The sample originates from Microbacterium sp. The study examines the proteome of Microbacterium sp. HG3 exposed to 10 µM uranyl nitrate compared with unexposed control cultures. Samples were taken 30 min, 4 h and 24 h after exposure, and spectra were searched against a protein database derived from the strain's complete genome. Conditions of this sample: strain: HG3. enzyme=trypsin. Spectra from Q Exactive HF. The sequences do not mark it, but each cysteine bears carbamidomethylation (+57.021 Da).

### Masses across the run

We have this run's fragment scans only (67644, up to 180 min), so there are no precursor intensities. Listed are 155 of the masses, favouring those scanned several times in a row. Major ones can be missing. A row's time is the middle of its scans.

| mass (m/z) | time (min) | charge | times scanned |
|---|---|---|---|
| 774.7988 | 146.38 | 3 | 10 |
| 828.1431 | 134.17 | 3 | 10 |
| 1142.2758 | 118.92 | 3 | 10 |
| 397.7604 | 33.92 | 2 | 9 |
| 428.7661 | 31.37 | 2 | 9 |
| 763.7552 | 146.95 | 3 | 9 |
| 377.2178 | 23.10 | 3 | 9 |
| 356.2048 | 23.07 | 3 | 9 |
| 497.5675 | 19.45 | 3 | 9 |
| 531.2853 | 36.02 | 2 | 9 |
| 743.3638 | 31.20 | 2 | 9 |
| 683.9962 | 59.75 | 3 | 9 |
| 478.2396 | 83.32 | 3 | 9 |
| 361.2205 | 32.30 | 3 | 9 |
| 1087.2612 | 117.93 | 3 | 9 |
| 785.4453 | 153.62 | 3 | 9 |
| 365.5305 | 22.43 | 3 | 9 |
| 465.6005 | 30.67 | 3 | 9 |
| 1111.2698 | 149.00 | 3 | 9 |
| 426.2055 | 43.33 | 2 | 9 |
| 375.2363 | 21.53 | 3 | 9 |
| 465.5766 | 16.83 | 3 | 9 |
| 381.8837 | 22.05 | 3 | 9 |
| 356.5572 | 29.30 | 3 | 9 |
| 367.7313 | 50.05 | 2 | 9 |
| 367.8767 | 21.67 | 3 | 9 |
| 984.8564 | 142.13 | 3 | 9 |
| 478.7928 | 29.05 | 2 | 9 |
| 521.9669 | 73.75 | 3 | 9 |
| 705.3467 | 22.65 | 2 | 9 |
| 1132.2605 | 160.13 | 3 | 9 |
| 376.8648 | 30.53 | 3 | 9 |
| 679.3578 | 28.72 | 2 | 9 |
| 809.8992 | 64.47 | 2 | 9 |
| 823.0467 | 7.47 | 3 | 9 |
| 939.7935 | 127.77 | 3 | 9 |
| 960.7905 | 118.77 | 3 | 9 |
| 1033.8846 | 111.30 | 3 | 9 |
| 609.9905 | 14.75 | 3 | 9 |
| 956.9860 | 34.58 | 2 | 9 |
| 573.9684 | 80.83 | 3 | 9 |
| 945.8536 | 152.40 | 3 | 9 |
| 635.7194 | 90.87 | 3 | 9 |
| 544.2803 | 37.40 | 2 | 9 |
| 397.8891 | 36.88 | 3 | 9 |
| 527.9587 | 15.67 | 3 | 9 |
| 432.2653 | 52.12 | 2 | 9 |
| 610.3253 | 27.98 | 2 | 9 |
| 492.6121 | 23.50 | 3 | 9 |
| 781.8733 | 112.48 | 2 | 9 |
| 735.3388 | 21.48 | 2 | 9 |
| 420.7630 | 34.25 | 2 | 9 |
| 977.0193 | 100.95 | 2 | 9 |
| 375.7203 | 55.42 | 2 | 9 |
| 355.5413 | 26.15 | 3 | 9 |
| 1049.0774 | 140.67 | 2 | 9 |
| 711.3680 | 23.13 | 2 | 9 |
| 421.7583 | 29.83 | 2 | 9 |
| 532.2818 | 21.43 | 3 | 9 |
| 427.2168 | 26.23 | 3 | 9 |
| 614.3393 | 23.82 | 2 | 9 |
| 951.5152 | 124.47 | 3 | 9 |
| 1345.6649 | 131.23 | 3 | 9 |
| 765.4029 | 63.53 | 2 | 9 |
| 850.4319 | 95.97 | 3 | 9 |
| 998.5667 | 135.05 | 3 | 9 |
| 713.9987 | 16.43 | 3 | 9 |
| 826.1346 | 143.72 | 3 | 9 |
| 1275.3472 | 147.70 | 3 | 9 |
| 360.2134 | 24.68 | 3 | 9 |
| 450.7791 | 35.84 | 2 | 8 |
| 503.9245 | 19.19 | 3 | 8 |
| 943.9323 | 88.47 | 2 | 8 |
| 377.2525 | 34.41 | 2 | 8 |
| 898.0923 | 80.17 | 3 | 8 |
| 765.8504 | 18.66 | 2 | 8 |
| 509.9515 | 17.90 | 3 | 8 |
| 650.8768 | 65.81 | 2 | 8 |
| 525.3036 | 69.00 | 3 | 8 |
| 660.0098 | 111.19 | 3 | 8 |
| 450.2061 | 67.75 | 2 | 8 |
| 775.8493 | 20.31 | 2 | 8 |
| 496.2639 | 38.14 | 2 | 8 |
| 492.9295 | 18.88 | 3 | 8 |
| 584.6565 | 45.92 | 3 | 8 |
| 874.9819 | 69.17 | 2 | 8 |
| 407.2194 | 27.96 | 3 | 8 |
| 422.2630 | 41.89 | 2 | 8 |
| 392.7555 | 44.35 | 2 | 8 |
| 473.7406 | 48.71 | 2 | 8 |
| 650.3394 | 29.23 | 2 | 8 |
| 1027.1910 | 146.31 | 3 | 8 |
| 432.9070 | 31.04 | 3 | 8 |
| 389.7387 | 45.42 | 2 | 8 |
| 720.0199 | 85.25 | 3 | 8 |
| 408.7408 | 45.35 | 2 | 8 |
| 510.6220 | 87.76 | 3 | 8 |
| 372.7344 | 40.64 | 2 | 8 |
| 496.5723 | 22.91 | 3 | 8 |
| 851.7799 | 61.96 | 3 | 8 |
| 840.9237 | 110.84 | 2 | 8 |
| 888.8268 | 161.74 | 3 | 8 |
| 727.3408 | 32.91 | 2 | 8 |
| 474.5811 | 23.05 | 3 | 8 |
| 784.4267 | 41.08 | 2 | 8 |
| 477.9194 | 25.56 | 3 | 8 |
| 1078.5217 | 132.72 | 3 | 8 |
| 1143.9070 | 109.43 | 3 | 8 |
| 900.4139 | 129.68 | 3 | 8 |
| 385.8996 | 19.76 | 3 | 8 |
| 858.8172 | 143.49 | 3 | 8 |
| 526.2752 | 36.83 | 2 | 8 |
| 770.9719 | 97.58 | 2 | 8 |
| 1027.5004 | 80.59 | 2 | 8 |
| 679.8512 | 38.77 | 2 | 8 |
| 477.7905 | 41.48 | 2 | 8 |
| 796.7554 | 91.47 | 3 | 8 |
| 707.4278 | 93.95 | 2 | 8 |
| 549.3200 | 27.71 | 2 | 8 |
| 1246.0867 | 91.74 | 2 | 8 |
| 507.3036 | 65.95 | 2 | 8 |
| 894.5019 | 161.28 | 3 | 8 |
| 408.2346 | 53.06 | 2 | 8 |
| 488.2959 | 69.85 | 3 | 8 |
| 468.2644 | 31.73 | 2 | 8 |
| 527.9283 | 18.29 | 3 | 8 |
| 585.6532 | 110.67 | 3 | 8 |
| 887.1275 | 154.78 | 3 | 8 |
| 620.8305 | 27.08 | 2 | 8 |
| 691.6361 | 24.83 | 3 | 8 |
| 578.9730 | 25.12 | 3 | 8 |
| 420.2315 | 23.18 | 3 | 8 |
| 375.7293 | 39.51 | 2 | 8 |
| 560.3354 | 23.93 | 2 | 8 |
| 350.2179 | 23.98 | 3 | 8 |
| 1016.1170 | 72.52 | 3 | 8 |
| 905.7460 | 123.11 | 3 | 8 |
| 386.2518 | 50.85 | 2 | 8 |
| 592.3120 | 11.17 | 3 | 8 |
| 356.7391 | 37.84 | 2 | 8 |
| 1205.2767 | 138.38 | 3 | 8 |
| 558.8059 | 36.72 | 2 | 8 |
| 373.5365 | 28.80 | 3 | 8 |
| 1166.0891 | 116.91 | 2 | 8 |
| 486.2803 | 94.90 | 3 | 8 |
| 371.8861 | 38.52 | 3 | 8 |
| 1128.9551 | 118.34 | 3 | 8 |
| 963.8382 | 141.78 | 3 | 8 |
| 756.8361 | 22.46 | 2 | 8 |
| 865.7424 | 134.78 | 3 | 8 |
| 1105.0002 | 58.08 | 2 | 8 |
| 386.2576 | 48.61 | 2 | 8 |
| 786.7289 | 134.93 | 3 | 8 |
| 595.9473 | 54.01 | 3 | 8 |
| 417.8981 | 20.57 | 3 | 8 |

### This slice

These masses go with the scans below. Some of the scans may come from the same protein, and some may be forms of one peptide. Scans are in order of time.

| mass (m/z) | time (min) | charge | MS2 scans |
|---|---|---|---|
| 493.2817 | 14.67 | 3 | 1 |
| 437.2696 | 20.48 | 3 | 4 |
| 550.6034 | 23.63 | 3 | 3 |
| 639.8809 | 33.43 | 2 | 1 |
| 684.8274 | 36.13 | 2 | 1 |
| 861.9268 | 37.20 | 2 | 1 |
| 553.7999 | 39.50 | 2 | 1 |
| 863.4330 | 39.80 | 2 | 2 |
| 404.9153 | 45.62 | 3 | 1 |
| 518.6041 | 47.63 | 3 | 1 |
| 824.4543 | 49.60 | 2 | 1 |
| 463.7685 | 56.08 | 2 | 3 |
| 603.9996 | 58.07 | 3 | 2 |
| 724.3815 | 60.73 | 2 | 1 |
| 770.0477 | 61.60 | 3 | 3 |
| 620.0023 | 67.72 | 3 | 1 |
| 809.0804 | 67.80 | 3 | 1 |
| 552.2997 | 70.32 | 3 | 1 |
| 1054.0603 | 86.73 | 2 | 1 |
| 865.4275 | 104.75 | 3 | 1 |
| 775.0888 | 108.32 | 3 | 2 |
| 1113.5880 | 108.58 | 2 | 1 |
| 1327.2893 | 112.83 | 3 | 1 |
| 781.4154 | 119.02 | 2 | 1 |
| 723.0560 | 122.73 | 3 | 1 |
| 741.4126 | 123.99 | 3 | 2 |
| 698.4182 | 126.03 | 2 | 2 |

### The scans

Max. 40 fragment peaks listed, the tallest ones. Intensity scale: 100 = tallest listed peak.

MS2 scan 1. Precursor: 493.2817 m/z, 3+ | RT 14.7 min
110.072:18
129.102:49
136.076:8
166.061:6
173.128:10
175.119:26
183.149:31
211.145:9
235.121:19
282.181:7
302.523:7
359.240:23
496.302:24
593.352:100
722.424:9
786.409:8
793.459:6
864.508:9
Annotated peaks:
175.119,y1
359.240,y3
496.302,y4
593.352,y5
793.459,y7
864.508,y8
786.409,b8
722.424,b8-CH4SO
183.149,internal PI-CO
211.145,internal PI
235.121,internal PH
282.181,internal PIA
110.072,immonium H
Peptide: AGM(ox)KPIATVPHALR 0.99
Source protein: Chorismate synthase (aroC, A0AAJ5VEA1, Microbacterium maritypicum)

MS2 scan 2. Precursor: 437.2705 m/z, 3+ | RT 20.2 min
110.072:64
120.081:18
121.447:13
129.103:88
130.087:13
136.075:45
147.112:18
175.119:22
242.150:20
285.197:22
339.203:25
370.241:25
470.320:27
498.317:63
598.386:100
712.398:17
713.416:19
Annotated peaks:
147.112,y1
598.386,y5
713.416,y6
285.197,b2
498.317,b4
712.398,b6
129.103,y1-H2O
130.087,y1-NH3
370.241,y3-H2O
470.320,a4
339.203,internal PLQ
Peptide: RKNVVDPLQLK 0.90
Source protein: Transcription-repair coupling factor (mfd, A0ACD4B2W8, Microbacterium maritypicum)

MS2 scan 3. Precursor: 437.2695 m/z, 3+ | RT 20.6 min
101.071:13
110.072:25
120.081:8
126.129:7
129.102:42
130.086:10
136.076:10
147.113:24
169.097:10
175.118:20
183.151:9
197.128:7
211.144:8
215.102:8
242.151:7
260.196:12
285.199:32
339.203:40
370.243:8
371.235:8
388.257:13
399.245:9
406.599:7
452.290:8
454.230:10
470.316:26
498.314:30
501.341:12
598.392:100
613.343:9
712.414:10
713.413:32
The same precursor as scan 2 and at about the same time. Shared peaks include that scan's b2, b4, b6, y1, y5 and y6.
Annotated peaks:
147.113,y1
260.196,y2
388.257,y3
501.341,y4
598.392,y5
713.413,y6
285.199,b2
399.245,b3
498.314,b4
712.414,b6
129.102,y1-H2O
130.086,y1-NH3
370.243,y3-H2O
371.235,y3-NH3
470.316,a4
183.151,internal PL-CO
211.144,internal PL
215.102,internal VD
242.151,internal LQ
339.203,internal PLQ
454.230,internal DPLQ
101.071,immonium Q
Peptide: RKNVVDPLQLK 0.99
Source protein: Transcription-repair coupling factor (mfd, A0ACD4B2W8, Microbacterium maritypicum)

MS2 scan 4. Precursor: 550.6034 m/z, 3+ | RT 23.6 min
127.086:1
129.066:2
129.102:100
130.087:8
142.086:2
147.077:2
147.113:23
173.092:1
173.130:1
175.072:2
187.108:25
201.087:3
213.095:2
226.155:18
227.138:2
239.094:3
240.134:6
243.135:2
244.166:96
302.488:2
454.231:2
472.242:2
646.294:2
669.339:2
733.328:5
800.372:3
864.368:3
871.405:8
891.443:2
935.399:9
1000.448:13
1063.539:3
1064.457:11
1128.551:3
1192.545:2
Annotated peaks:
147.113,y1
244.166,y2
472.242,b4
129.102,y1-H2O
130.087,y1-NH3
226.155,y2-H2O
227.138,y2-NH3
454.231,b4-H2O
187.108,a2
173.092,internal EA-CO
201.087,internal EA
Peptide: DVKEAM(ox)SNLRMDPK 0.40; alternatively DVKEAMSNLRM(ox)DPK 0.20
The doubt is over which residue is modified.

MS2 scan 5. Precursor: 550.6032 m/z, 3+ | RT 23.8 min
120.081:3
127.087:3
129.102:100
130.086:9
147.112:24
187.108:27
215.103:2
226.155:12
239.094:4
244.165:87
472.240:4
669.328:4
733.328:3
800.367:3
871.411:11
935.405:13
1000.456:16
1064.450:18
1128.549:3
Annotated peaks:
147.112,y1
244.165,y2
215.103,b2
472.240,b4
129.102,y1-H2O
130.086,y1-NH3
226.155,y2-H2O
187.108,a2
Peptide: DVKEAM(ox)SNLRMDPK 0.50; alternatively DVKEAMSNLRM(ox)DPK 0.35
The doubt is over which residue is modified.

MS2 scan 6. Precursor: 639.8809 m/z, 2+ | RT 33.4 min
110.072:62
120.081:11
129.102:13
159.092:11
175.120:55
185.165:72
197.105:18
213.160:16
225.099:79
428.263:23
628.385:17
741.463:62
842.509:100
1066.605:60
Annotated peaks:
175.120,y1
428.263,y4
628.385,y6
741.463,y7
842.509,y8
1066.605,y10
213.160,b2
185.165,a2
197.105,internal SH-CO
225.099,internal SH
110.072,immonium H
Peptide: LVSHTLSIGPVR 0.99
Source protein: Chorismate synthase (aroC, A0AAJ5VEA1, Microbacterium maritypicum)

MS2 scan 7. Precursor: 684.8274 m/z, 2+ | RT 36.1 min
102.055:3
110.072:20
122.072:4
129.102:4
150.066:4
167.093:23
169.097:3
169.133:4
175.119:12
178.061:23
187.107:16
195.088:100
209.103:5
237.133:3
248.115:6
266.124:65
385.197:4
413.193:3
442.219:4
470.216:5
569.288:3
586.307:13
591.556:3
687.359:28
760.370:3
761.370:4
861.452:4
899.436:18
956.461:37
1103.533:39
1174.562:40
Annotated peaks:
175.119,y1
586.307,y4
687.359,y5
899.436,y7
956.461,y8
1103.533,y9
1174.562,y10
195.088,b2
266.124,b3
413.193,b4
470.216,b5
569.288,y4-NH3
248.115,b3-H2O
167.093,a2
385.197,a4
442.219,a5
209.103,internal HA
110.072,immonium H
Peptide: GHAFGPDTPWQR 0.99
Source protein: Transcription-repair coupling factor (mfd, A0ACD4B2W8, Microbacterium maritypicum)

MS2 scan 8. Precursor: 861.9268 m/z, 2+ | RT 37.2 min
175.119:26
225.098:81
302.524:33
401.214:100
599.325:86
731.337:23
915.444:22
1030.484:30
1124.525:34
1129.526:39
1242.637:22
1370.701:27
Annotated peaks:
175.119,y1
401.214,y3
731.337,y7
915.444,y9
1030.484,y10
1242.637,y12
1370.701,y13
225.098,b2
Peptide: SHQQIVDAIASGDPER 0.99
Source protein: GntR family transcriptional regulator (NMQ05_00865, A0ACD4B6S4, Microbacterium maritypicum)

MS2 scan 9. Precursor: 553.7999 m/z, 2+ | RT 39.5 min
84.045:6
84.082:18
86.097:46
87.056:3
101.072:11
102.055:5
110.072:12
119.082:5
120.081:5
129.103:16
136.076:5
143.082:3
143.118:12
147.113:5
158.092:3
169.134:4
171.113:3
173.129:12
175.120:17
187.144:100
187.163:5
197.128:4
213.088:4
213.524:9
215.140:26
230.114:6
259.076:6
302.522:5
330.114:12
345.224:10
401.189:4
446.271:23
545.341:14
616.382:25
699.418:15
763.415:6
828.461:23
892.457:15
Annotated peaks:
175.120,y1
345.224,y3
446.271,y4
545.341,y5
616.382,y6
763.415,y7
892.457,y8
215.140,b2
158.092,y1-NH3
699.418,y7-CH4SO
828.461,y8-CH4SO
197.128,b2-H2O
187.144,a2
143.118,internal AV-CO
171.113,internal AV
84.045,immonium E-H2O
86.097,immonium L/I
102.055,immonium E
Peptide: TLEM(ox)AVTGIR 0.99
Source protein: Transcription-repair coupling factor (mfd, A0ACD4B2W8, Microbacterium maritypicum)

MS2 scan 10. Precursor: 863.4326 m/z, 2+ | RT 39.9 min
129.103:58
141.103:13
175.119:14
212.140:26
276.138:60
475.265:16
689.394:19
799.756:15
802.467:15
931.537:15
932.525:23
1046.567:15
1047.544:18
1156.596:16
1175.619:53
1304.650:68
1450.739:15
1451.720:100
Annotated peaks:
175.119,y1
475.265,y5
689.394,y7
802.467,y8
931.537,y9
1046.567,y10
1450.739,y13
276.138,b2
1156.596,y11-H2O
212.140,b2-CH4SO
Peptide: M(ox)KFEQDELTISGGVR 0.90
Source protein: Chorismate synthase (aroC, A0AAJ5VEA1, Microbacterium maritypicum)

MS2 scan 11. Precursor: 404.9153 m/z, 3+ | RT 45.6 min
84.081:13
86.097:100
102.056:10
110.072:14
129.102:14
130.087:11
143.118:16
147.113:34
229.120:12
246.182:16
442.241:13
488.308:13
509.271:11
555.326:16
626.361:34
Annotated peaks:
147.113,y1
246.182,y2
488.308,y4
442.241,b4
555.326,b5
626.361,b6
129.102,y1-H2O
130.087,y1-NH3
143.118,a2
229.120,internal DI
84.081,immonium K-NH3
86.097,immonium L/I
102.056,immonium E
Peptide: AVRDIAVELVK 0.99
Source protein: Transcription-repair coupling factor (mfd, A0ACD4B2W8, Microbacterium maritypicum)

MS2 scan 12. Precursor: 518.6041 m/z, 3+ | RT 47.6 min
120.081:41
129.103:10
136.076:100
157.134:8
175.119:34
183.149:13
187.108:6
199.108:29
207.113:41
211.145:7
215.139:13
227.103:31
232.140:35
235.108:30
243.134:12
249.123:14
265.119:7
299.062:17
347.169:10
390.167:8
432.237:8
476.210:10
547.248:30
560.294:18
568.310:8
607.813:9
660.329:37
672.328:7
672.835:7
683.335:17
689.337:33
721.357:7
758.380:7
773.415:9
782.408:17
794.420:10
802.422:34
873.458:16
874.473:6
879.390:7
Annotated peaks:
175.119,y1
607.813,y9++
672.328,y10++
211.145,b2
758.380,y6-NH3
183.149,a2
390.167,internal PEY
136.076,immonium Y
672.835,y10++ iso1
Peptide: IPEYYIDSERLR 0.90
Source protein: Transcription-repair coupling factor (mfd, A0ACD4B2W8, Microbacterium maritypicum)
Probable second peptide in the scan: YAIEQWAR, charge 2, m/z 518.76; its peaks: b2 235.108, y3 432.237, y4 560.294, y5 689.337, y6 802.422, y7 873.458

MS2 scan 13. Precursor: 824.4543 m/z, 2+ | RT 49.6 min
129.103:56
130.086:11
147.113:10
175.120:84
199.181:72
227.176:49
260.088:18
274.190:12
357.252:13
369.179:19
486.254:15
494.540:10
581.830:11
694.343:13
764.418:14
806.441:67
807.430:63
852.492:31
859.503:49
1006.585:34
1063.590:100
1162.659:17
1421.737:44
Annotated peaks:
175.120,y1
274.190,y2
859.503,y8
1006.585,y9
1063.590,y10
1162.659,y11
581.830,y11++
1421.737,y14
227.176,b2
486.254,b5
199.181,a2
260.088,internal SGD
Peptide: LLSGDVGFGKTEVAVR 0.90
Source protein: Transcription-repair coupling factor (mfd, A0ACD4B2W8, Microbacterium maritypicum)

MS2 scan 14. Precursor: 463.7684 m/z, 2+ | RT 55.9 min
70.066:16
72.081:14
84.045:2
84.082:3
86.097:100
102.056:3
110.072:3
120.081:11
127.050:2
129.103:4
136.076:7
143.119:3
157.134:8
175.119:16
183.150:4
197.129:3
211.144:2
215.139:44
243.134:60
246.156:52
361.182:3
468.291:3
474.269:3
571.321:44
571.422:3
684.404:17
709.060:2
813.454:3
Annotated peaks:
175.119,y1
246.156,y2
361.182,y3
474.269,y4
571.321,y5
684.404,y6
813.454,y7
243.134,b2
215.139,a2
183.150,internal LP-CO
211.144,internal LP
70.066,immonium P
84.045,immonium E-H2O
86.097,immonium L/I
102.056,immonium E
Peptide: LELPLDAR 0.99
Source protein: Transcription-repair coupling factor (mfd, A0ACD4B2W8, Microbacterium maritypicum)

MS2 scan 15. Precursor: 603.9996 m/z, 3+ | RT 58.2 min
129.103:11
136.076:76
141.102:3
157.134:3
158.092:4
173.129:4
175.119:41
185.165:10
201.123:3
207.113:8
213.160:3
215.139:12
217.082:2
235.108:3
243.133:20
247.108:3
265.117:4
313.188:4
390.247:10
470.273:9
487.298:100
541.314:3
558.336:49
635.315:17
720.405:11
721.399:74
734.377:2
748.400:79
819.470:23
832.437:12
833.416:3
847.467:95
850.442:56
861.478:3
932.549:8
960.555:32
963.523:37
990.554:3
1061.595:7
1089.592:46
Annotated peaks:
175.119,y1
390.247,y3
487.298,y4
558.336,y5
721.399,y6
850.442,y7
963.523,y8
201.123,b2
635.315,b5
748.400,b6
847.467,b7
960.555,b8
1089.592,b9
158.092,y1-NH3
470.273,y4-NH3
541.314,y5-NH3
832.437,y7-H2O
833.416,y7-NH3
173.129,a2
720.405,a6
819.470,a7
1061.595,a9
185.165,internal LV-CO
207.113,internal YA-CO
213.160,internal LV
215.139,internal LE-CO
235.108,internal YA
243.133,internal LE
313.188,internal PSK
136.076,immonium Y
Peptide: SIRDYLVLEYAPSKR 0.99
Source protein: Transcription-repair coupling factor (mfd, A0ACD4B2W8, Microbacterium maritypicum)

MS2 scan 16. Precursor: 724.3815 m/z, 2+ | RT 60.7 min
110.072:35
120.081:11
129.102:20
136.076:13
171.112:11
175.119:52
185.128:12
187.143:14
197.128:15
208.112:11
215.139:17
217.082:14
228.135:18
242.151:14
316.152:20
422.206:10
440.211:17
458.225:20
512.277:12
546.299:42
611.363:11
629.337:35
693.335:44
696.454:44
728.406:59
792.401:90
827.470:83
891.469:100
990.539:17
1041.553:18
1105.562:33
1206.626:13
Annotated peaks:
175.119,y1
546.299,y5
693.335,y6
792.401,y7
891.469,y8
990.539,y9
1105.562,y10
1206.626,y11
242.151,b3
458.225,b5
629.337,y6-CH4SO
728.406,y7-CH4SO
827.470,y8-CH4SO
440.211,b5-H2O
171.112,internal GL
187.143,internal LT-CO
197.128,internal LT-H2O
215.139,internal LT
217.082,internal TD
228.135,internal NL
316.152,internal TDV
Peptide: AGLTDVVVM(ox)GSNLR 0.99
Source protein: Transcription-repair coupling factor (mfd, A0ACD4B2W8, Microbacterium maritypicum)

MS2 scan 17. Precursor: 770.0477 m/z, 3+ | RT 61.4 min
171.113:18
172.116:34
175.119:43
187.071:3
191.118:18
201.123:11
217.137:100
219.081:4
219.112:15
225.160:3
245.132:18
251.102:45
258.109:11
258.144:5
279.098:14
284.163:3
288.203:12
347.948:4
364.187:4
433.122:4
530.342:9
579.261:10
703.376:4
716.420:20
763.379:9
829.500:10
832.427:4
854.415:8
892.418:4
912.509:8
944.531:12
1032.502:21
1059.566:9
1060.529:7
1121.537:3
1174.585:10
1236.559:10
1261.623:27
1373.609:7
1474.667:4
Annotated peaks:
175.119,y1
288.203,y2
703.376,y6
1060.529,y9
854.415,y15++
1032.502,y19++
245.132,b2
217.137,a2
258.109,internal GEA
Peptide: MIGEAVATFRGDEVETGQELR 0.90
Source protein: Transcription-repair coupling factor (mfd, A0ACD4B2W8, Microbacterium maritypicum)
Probable second peptide in the scan: DYSDDDIWNLKR, charge 2, m/z 770.35; its peaks: b2 279.098, y4 530.342, y5 716.420, y6 829.500, y7 944.531, y8 1059.566, y9 1174.585, y10 1261.623

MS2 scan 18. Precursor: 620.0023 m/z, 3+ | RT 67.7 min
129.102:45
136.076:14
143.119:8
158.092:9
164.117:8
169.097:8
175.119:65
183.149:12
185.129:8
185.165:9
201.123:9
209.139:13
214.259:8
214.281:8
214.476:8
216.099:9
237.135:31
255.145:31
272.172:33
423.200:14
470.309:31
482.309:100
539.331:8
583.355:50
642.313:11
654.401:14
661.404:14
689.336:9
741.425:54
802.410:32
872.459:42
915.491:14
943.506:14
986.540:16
Annotated peaks:
175.119,y1
272.172,y2
482.309,y4
583.355,y5
654.401,y6
741.425,y7
872.459,y8
943.506,y9
689.336,b6
802.410,b7
915.491,b8
986.540,b9
158.092,y1-NH3
255.145,y2-NH3
185.129,internal LA
216.099,internal TN
Peptide: MKTNVDILAMSATPIPR 0.98
Source protein: Transcription-repair coupling factor (mfd, A0ACD4B2W8, Microbacterium maritypicum)

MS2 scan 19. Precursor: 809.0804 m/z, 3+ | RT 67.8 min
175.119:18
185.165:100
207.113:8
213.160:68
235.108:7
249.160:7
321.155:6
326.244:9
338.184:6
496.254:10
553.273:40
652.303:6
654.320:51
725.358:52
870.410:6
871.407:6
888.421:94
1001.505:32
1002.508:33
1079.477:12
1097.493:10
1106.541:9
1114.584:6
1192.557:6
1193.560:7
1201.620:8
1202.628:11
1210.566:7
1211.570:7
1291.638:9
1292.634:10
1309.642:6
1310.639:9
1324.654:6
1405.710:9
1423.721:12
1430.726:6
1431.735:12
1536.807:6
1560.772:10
Annotated peaks:
175.119,y1
338.184,y2
496.254,y4
553.273,y5
654.320,y6
725.358,y7
888.421,y8
1001.505,y9
1114.584,y10
321.155,y2-NH3
870.410,y8-H2O
207.113,internal YA-CO
235.108,internal YA
871.407,y8-H2O iso1
1002.508,y9 iso1
Peptide: VTLGSGTVHETQTLIYATGSAYR 0.90

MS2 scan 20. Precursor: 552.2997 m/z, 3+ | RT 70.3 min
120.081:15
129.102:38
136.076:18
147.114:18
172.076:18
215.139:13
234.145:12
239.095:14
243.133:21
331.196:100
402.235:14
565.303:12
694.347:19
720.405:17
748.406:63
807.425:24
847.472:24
Annotated peaks:
147.114,y1
234.145,y2
331.196,y3
402.235,y4
565.303,y5
694.347,y6
807.425,y7
748.406,b6
847.472,b7
129.102,y1-H2O
720.405,a6
215.139,internal LE-CO
243.133,internal LE
136.076,immonium Y
Peptide: SIRDYLVLEYAPSK with an M+1 precursor 0.99
Source protein: Transcription-repair coupling factor (mfd, A0ACD4B2W8, Microbacterium maritypicum)

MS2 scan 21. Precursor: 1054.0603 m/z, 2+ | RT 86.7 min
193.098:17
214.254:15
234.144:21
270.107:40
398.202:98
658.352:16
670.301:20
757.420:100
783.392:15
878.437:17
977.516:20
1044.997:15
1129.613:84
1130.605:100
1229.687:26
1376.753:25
Annotated peaks:
234.144,y2
1129.613,y10
878.437,b8
977.516,b9
193.098,a2
270.107,internal PGD
398.202,internal PGDK
658.352,internal PGDKLF
670.301,internal PTDQLD
Peptide: GYPGDKLFVPTDQLDLLSK with an M+1 precursor 0.55
Source protein: Transcription-repair coupling factor (mfd, A0ACD4B2W8, Microbacterium maritypicum), if the peptide is right

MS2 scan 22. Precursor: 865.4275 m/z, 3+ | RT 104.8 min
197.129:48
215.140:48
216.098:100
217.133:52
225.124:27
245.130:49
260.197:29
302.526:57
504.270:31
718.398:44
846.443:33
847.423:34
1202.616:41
Annotated peaks:
260.197,y2
504.270,y4
718.398,y6
846.443,y7
1202.616,y10
225.124,b2-H2O
215.140,a2
217.133,internal FP-CO
245.130,internal FP
Peptide: ELEEAFPFAETQDQLQTIDEIK 0.60
Source protein: Transcription-repair coupling factor (mfd, A0ACD4B2W8, Microbacterium maritypicum), if the peptide is right

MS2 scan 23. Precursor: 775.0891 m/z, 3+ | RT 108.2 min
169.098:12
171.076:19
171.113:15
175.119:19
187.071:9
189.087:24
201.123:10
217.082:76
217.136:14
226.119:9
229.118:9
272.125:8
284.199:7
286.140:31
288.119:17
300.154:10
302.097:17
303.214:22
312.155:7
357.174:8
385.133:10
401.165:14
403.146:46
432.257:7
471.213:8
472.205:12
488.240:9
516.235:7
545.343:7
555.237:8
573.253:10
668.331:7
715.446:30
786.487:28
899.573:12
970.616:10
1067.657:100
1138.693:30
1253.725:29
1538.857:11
Annotated peaks:
175.119,y1
303.214,y2
432.257,y3
545.343,y4
715.446,y6
786.487,y7
899.573,y8
970.616,y9
1067.657,y10
1138.693,y11
1253.725,y12
1538.857,y15
217.082,b2
288.119,b3
403.146,b4
516.235,b5
573.253,b6
385.133,b4-H2O
555.237,b6-H2O
668.331,b7-H2O
189.087,a2
488.240,a5
169.098,internal AP
171.113,internal LG
187.071,internal DA
201.123,internal DL-CO
229.118,internal DL
272.125,internal VDG
284.199,internal LGL
286.140,internal DLG
300.154,internal ADL
302.097,internal DAD
401.165,internal DGLD
Peptide: TDADLGLVDGLDAPALAGLLEKR 0.50; alternatively TDADIGLVDGLDAPALAGLIEKR 0.50
I/L variants: identical fragment masses.
Source protein: Transcription-repair coupling factor (mfd, A0ACD4B2W8, Microbacterium maritypicum)

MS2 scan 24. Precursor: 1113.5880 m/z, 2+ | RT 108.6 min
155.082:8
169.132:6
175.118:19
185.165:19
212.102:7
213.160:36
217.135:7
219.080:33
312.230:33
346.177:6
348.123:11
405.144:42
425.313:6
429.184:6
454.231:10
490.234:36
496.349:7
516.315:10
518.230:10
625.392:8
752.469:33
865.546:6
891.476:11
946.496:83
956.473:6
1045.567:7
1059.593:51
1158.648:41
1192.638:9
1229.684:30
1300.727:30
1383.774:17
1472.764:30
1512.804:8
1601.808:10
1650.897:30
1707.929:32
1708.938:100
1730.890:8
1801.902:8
Annotated peaks:
752.469,y8
865.546,y9
1707.929,y17
219.080,b2
348.123,b3
405.144,b4
518.230,b5
155.082,b2-CH4SO
454.231,b5-CH4SO
490.234,a5
1708.938,y17 iso1
Peptide: M(ox)AEGIPVEGMESLLPAVAGPLK with an M+1 precursor 0.75
Source protein: Transcription-repair coupling factor (mfd, A0ACD4B2W8, Microbacterium maritypicum), if the peptide is right

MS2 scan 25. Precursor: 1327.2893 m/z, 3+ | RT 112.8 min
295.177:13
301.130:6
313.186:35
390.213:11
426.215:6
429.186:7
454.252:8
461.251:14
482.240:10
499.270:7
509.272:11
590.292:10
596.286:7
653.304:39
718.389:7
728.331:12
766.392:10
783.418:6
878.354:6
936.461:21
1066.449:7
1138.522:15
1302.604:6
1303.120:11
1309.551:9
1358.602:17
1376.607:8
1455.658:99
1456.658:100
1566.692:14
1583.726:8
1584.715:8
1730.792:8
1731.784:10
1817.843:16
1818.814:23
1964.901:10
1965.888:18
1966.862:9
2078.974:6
Annotated peaks:
390.213,y3
461.251,y4
590.292,y5
718.389,y6
936.461,y8
1138.522,y10
1358.602,y12
1455.658,y13
728.331,y13++
1583.726,y14
1730.792,y15
1817.843,y16
1964.901,y17
313.186,b3
499.270,b4
783.418,b7
1376.607,b12
1566.692,y14-NH3
295.177,b3-H2O
482.240,b4-NH3
596.286,b5-NH3
653.304,b6-NH3
766.392,b7-NH3
1456.658,b13-NH3
1584.715,b15-NH3
301.130,internal WN
429.186,internal AWNG
1731.784,y15 iso1
1965.888,y17 iso1
Peptide: QIAWNGLGYEEDPAGSLTLFSFQPGYSDSMKEAGWK 0.90

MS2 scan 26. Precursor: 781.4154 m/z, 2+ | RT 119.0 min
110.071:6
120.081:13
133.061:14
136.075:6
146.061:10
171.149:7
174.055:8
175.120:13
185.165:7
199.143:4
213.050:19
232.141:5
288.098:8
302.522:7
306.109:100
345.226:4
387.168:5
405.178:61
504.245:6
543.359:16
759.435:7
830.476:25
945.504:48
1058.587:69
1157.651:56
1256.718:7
Annotated peaks:
175.120,y1
232.141,y2
345.226,y3
543.359,y5
759.435,y7
830.476,y8
945.504,y9
1058.587,y10
1157.651,y11
1256.718,y12
306.109,b2
405.178,b3
504.245,b4
288.098,b2-H2O
387.168,b3-H2O
171.149,internal VV-CO
199.143,internal VV
Peptide: DW(kyn)VVIDATDVVLGR 0.90
Source protein: 50S ribosomal protein L13 (rplM, A0ACD4B998, Microbacterium maritypicum)

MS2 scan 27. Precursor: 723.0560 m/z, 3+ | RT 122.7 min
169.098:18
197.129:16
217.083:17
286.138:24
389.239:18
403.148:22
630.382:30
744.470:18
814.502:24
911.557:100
Annotated peaks:
389.239,y3
630.382,y6
814.502,y8
911.557,y9
217.083,b2
403.148,b4
169.098,internal AP
286.138,internal DLG
Peptide: TDADLGLVDGLDAPALAGLLEK 0.45; alternatively TDADIGLVDGLDAPALAGLIEK 0.45
I/L variants: identical fragment masses.
Source protein: Transcription-repair coupling factor (mfd, A0ACD4B2W8, Microbacterium maritypicum)

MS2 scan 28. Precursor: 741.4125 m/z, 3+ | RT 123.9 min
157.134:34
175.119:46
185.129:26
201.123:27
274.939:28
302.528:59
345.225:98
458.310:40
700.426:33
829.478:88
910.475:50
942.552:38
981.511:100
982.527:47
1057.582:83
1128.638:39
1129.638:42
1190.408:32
Annotated peaks:
175.119,y1
345.225,y3
458.310,y4
700.426,y6
829.478,y7
942.552,y8
1057.582,y9
1128.638,y10
910.475,b9
981.511,b10
157.134,internal LA-CO
185.129,internal LA
201.123,internal SL
1129.638,y10 iso1
Peptide: RPEGAQSLAALADIEELLGLR 0.99

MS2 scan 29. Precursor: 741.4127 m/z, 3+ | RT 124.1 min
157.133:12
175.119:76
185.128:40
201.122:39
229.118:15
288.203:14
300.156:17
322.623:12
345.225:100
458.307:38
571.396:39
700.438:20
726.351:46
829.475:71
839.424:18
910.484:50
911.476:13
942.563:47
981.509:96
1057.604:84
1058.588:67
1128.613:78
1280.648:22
The same precursor as scan 28 and at about the same time. The peaks in common include scan 28's y1, y3, y4, y6, y7, y8, y9 and y10.
Annotated peaks:
175.119,y1
288.203,y2
345.225,y3
458.307,y4
571.396,y5
700.438,y6
829.475,y7
942.563,y8
1057.604,y9
1128.613,y10
726.351,b7
839.424,b8
910.484,b9
981.509,b10
1280.648,b13
157.133,internal LA-CO
185.128,internal LA
201.122,internal SL
229.118,internal DI
300.156,internal LAD
Peptide: RPEGAQSLAALADIEELLGLR 0.99

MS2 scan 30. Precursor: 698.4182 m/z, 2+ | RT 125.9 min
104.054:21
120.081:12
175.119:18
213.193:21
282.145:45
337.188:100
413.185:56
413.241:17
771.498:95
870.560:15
Annotated peaks:
771.498,y7
870.560,y8
282.145,b3
413.185,b4
413.241,internal PTTL
104.054,immonium M
Peptide: (pyro)-QVAMLVPTTLLVK 0.90
Source protein: Transcription-repair coupling factor (mfd, A0ACD4B2W8, Microbacterium maritypicum)

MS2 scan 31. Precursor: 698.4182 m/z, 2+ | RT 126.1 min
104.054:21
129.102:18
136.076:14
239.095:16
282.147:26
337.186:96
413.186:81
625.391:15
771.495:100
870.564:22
The same precursor as scan 30 and at about the same time. Recurring here: scan 30's b3, b4, y7 and y8.
Annotated peaks:
771.495,y7
870.564,y8
282.147,b3
413.186,b4
129.102,y1-H2O
625.391,internal PTTLLV
104.054,immonium M
Peptide: (pyro)-QVAMLVPTTLLVK 0.90
Source protein: Transcription-repair coupling factor (mfd, A0ACD4B2W8, Microbacterium maritypicum)

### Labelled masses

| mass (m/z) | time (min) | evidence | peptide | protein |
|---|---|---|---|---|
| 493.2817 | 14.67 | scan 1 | AGM(ox)KPIATVPHALR | aroC |
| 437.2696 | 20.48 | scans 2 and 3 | RKNVVDPLQLK | mfd |
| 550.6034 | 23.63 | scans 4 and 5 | DVKEAM(ox)SNLRMDPK (site uncertain) | - |
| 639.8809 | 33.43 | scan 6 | LVSHTLSIGPVR | aroC |
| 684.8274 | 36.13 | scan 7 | GHAFGPDTPWQR | mfd |
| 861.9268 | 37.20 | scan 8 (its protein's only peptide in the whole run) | SHQQIVDAIASGDPER | GntR family transcriptional regulator (A0ACD4B6S4) (rests on one peptide) |
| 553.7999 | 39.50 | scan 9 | TLEM(ox)AVTGIR | mfd |
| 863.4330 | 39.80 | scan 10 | M(ox)KFEQDELTISGGVR | aroC |
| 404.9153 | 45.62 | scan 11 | AVRDIAVELVK | mfd |
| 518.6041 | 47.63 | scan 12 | IPEYYIDSERLR | mfd |
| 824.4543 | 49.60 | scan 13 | LLSGDVGFGKTEVAVR | mfd |
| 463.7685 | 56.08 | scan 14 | LELPLDAR | mfd |
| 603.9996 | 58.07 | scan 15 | SIRDYLVLEYAPSKR | mfd |
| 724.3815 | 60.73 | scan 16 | AGLTDVVVM(ox)GSNLR | mfd |
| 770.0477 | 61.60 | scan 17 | MIGEAVATFRGDEVETGQELR | mfd |
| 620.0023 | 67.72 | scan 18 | MKTNVDILAMSATPIPR | mfd |
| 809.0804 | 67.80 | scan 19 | VTLGSGTVHETQTLIYATGSAYR | - |
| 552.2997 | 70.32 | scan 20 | SIRDYLVLEYAPSK with an M+1 precursor | mfd |
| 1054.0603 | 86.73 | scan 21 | GYPGDKLFVPTDQLDLLSK with an M+1 precursor (uncertain) | mfd, if the peptide is right |
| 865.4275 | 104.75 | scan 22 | ELEEAFPFAETQDQLQTIDEIK (uncertain) | mfd, if the peptide is right |
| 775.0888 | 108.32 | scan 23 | TDADLGLVDGLDAPALAGLLEKR (I or L uncertain) | mfd |
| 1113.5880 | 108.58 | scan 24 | M(ox)AEGIPVEGMESLLPAVAGPLK with an M+1 precursor (uncertain) | mfd, if the peptide is right |
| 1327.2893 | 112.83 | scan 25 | QIAWNGLGYEEDPAGSLTLFSFQPGYSDSMKEAGWK | - |
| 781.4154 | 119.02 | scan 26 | DW(kyn)VVIDATDVVLGR | rplM |
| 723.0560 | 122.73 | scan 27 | TDADLGLVDGLDAPALAGLLEK (I or L uncertain) | mfd |
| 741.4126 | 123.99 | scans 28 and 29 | RPEGAQSLAALADIEELLGLR | - |
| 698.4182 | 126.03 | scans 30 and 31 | (pyro)-QVAMLVPTTLLVK | mfd |

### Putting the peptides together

- Scans 1, 6 and 10: 3 peptides of Chorismate synthase (aroC, A0AAJ5VEA1, Microbacterium maritypicum). These scans cover residues 50-64, 161-172 and 311-324 of its 409 residues.
- Scans 2, 3, 7, 9, 11, 12, 13, 14, 15, 16, 17, 18, 20, 23, 27, 30 and 31: 15 peptides of Transcription-repair coupling factor (mfd, A0ACD4B2W8, Microbacterium maritypicum). These scans cover residues 25-47, 491-501, 534-548, 594-604, 614-625, 659-674, 685-697, 779-805, 1012-1052 and 1106-1119 of its 1191 residues. Scans 21, 22 and 24 may belong here too.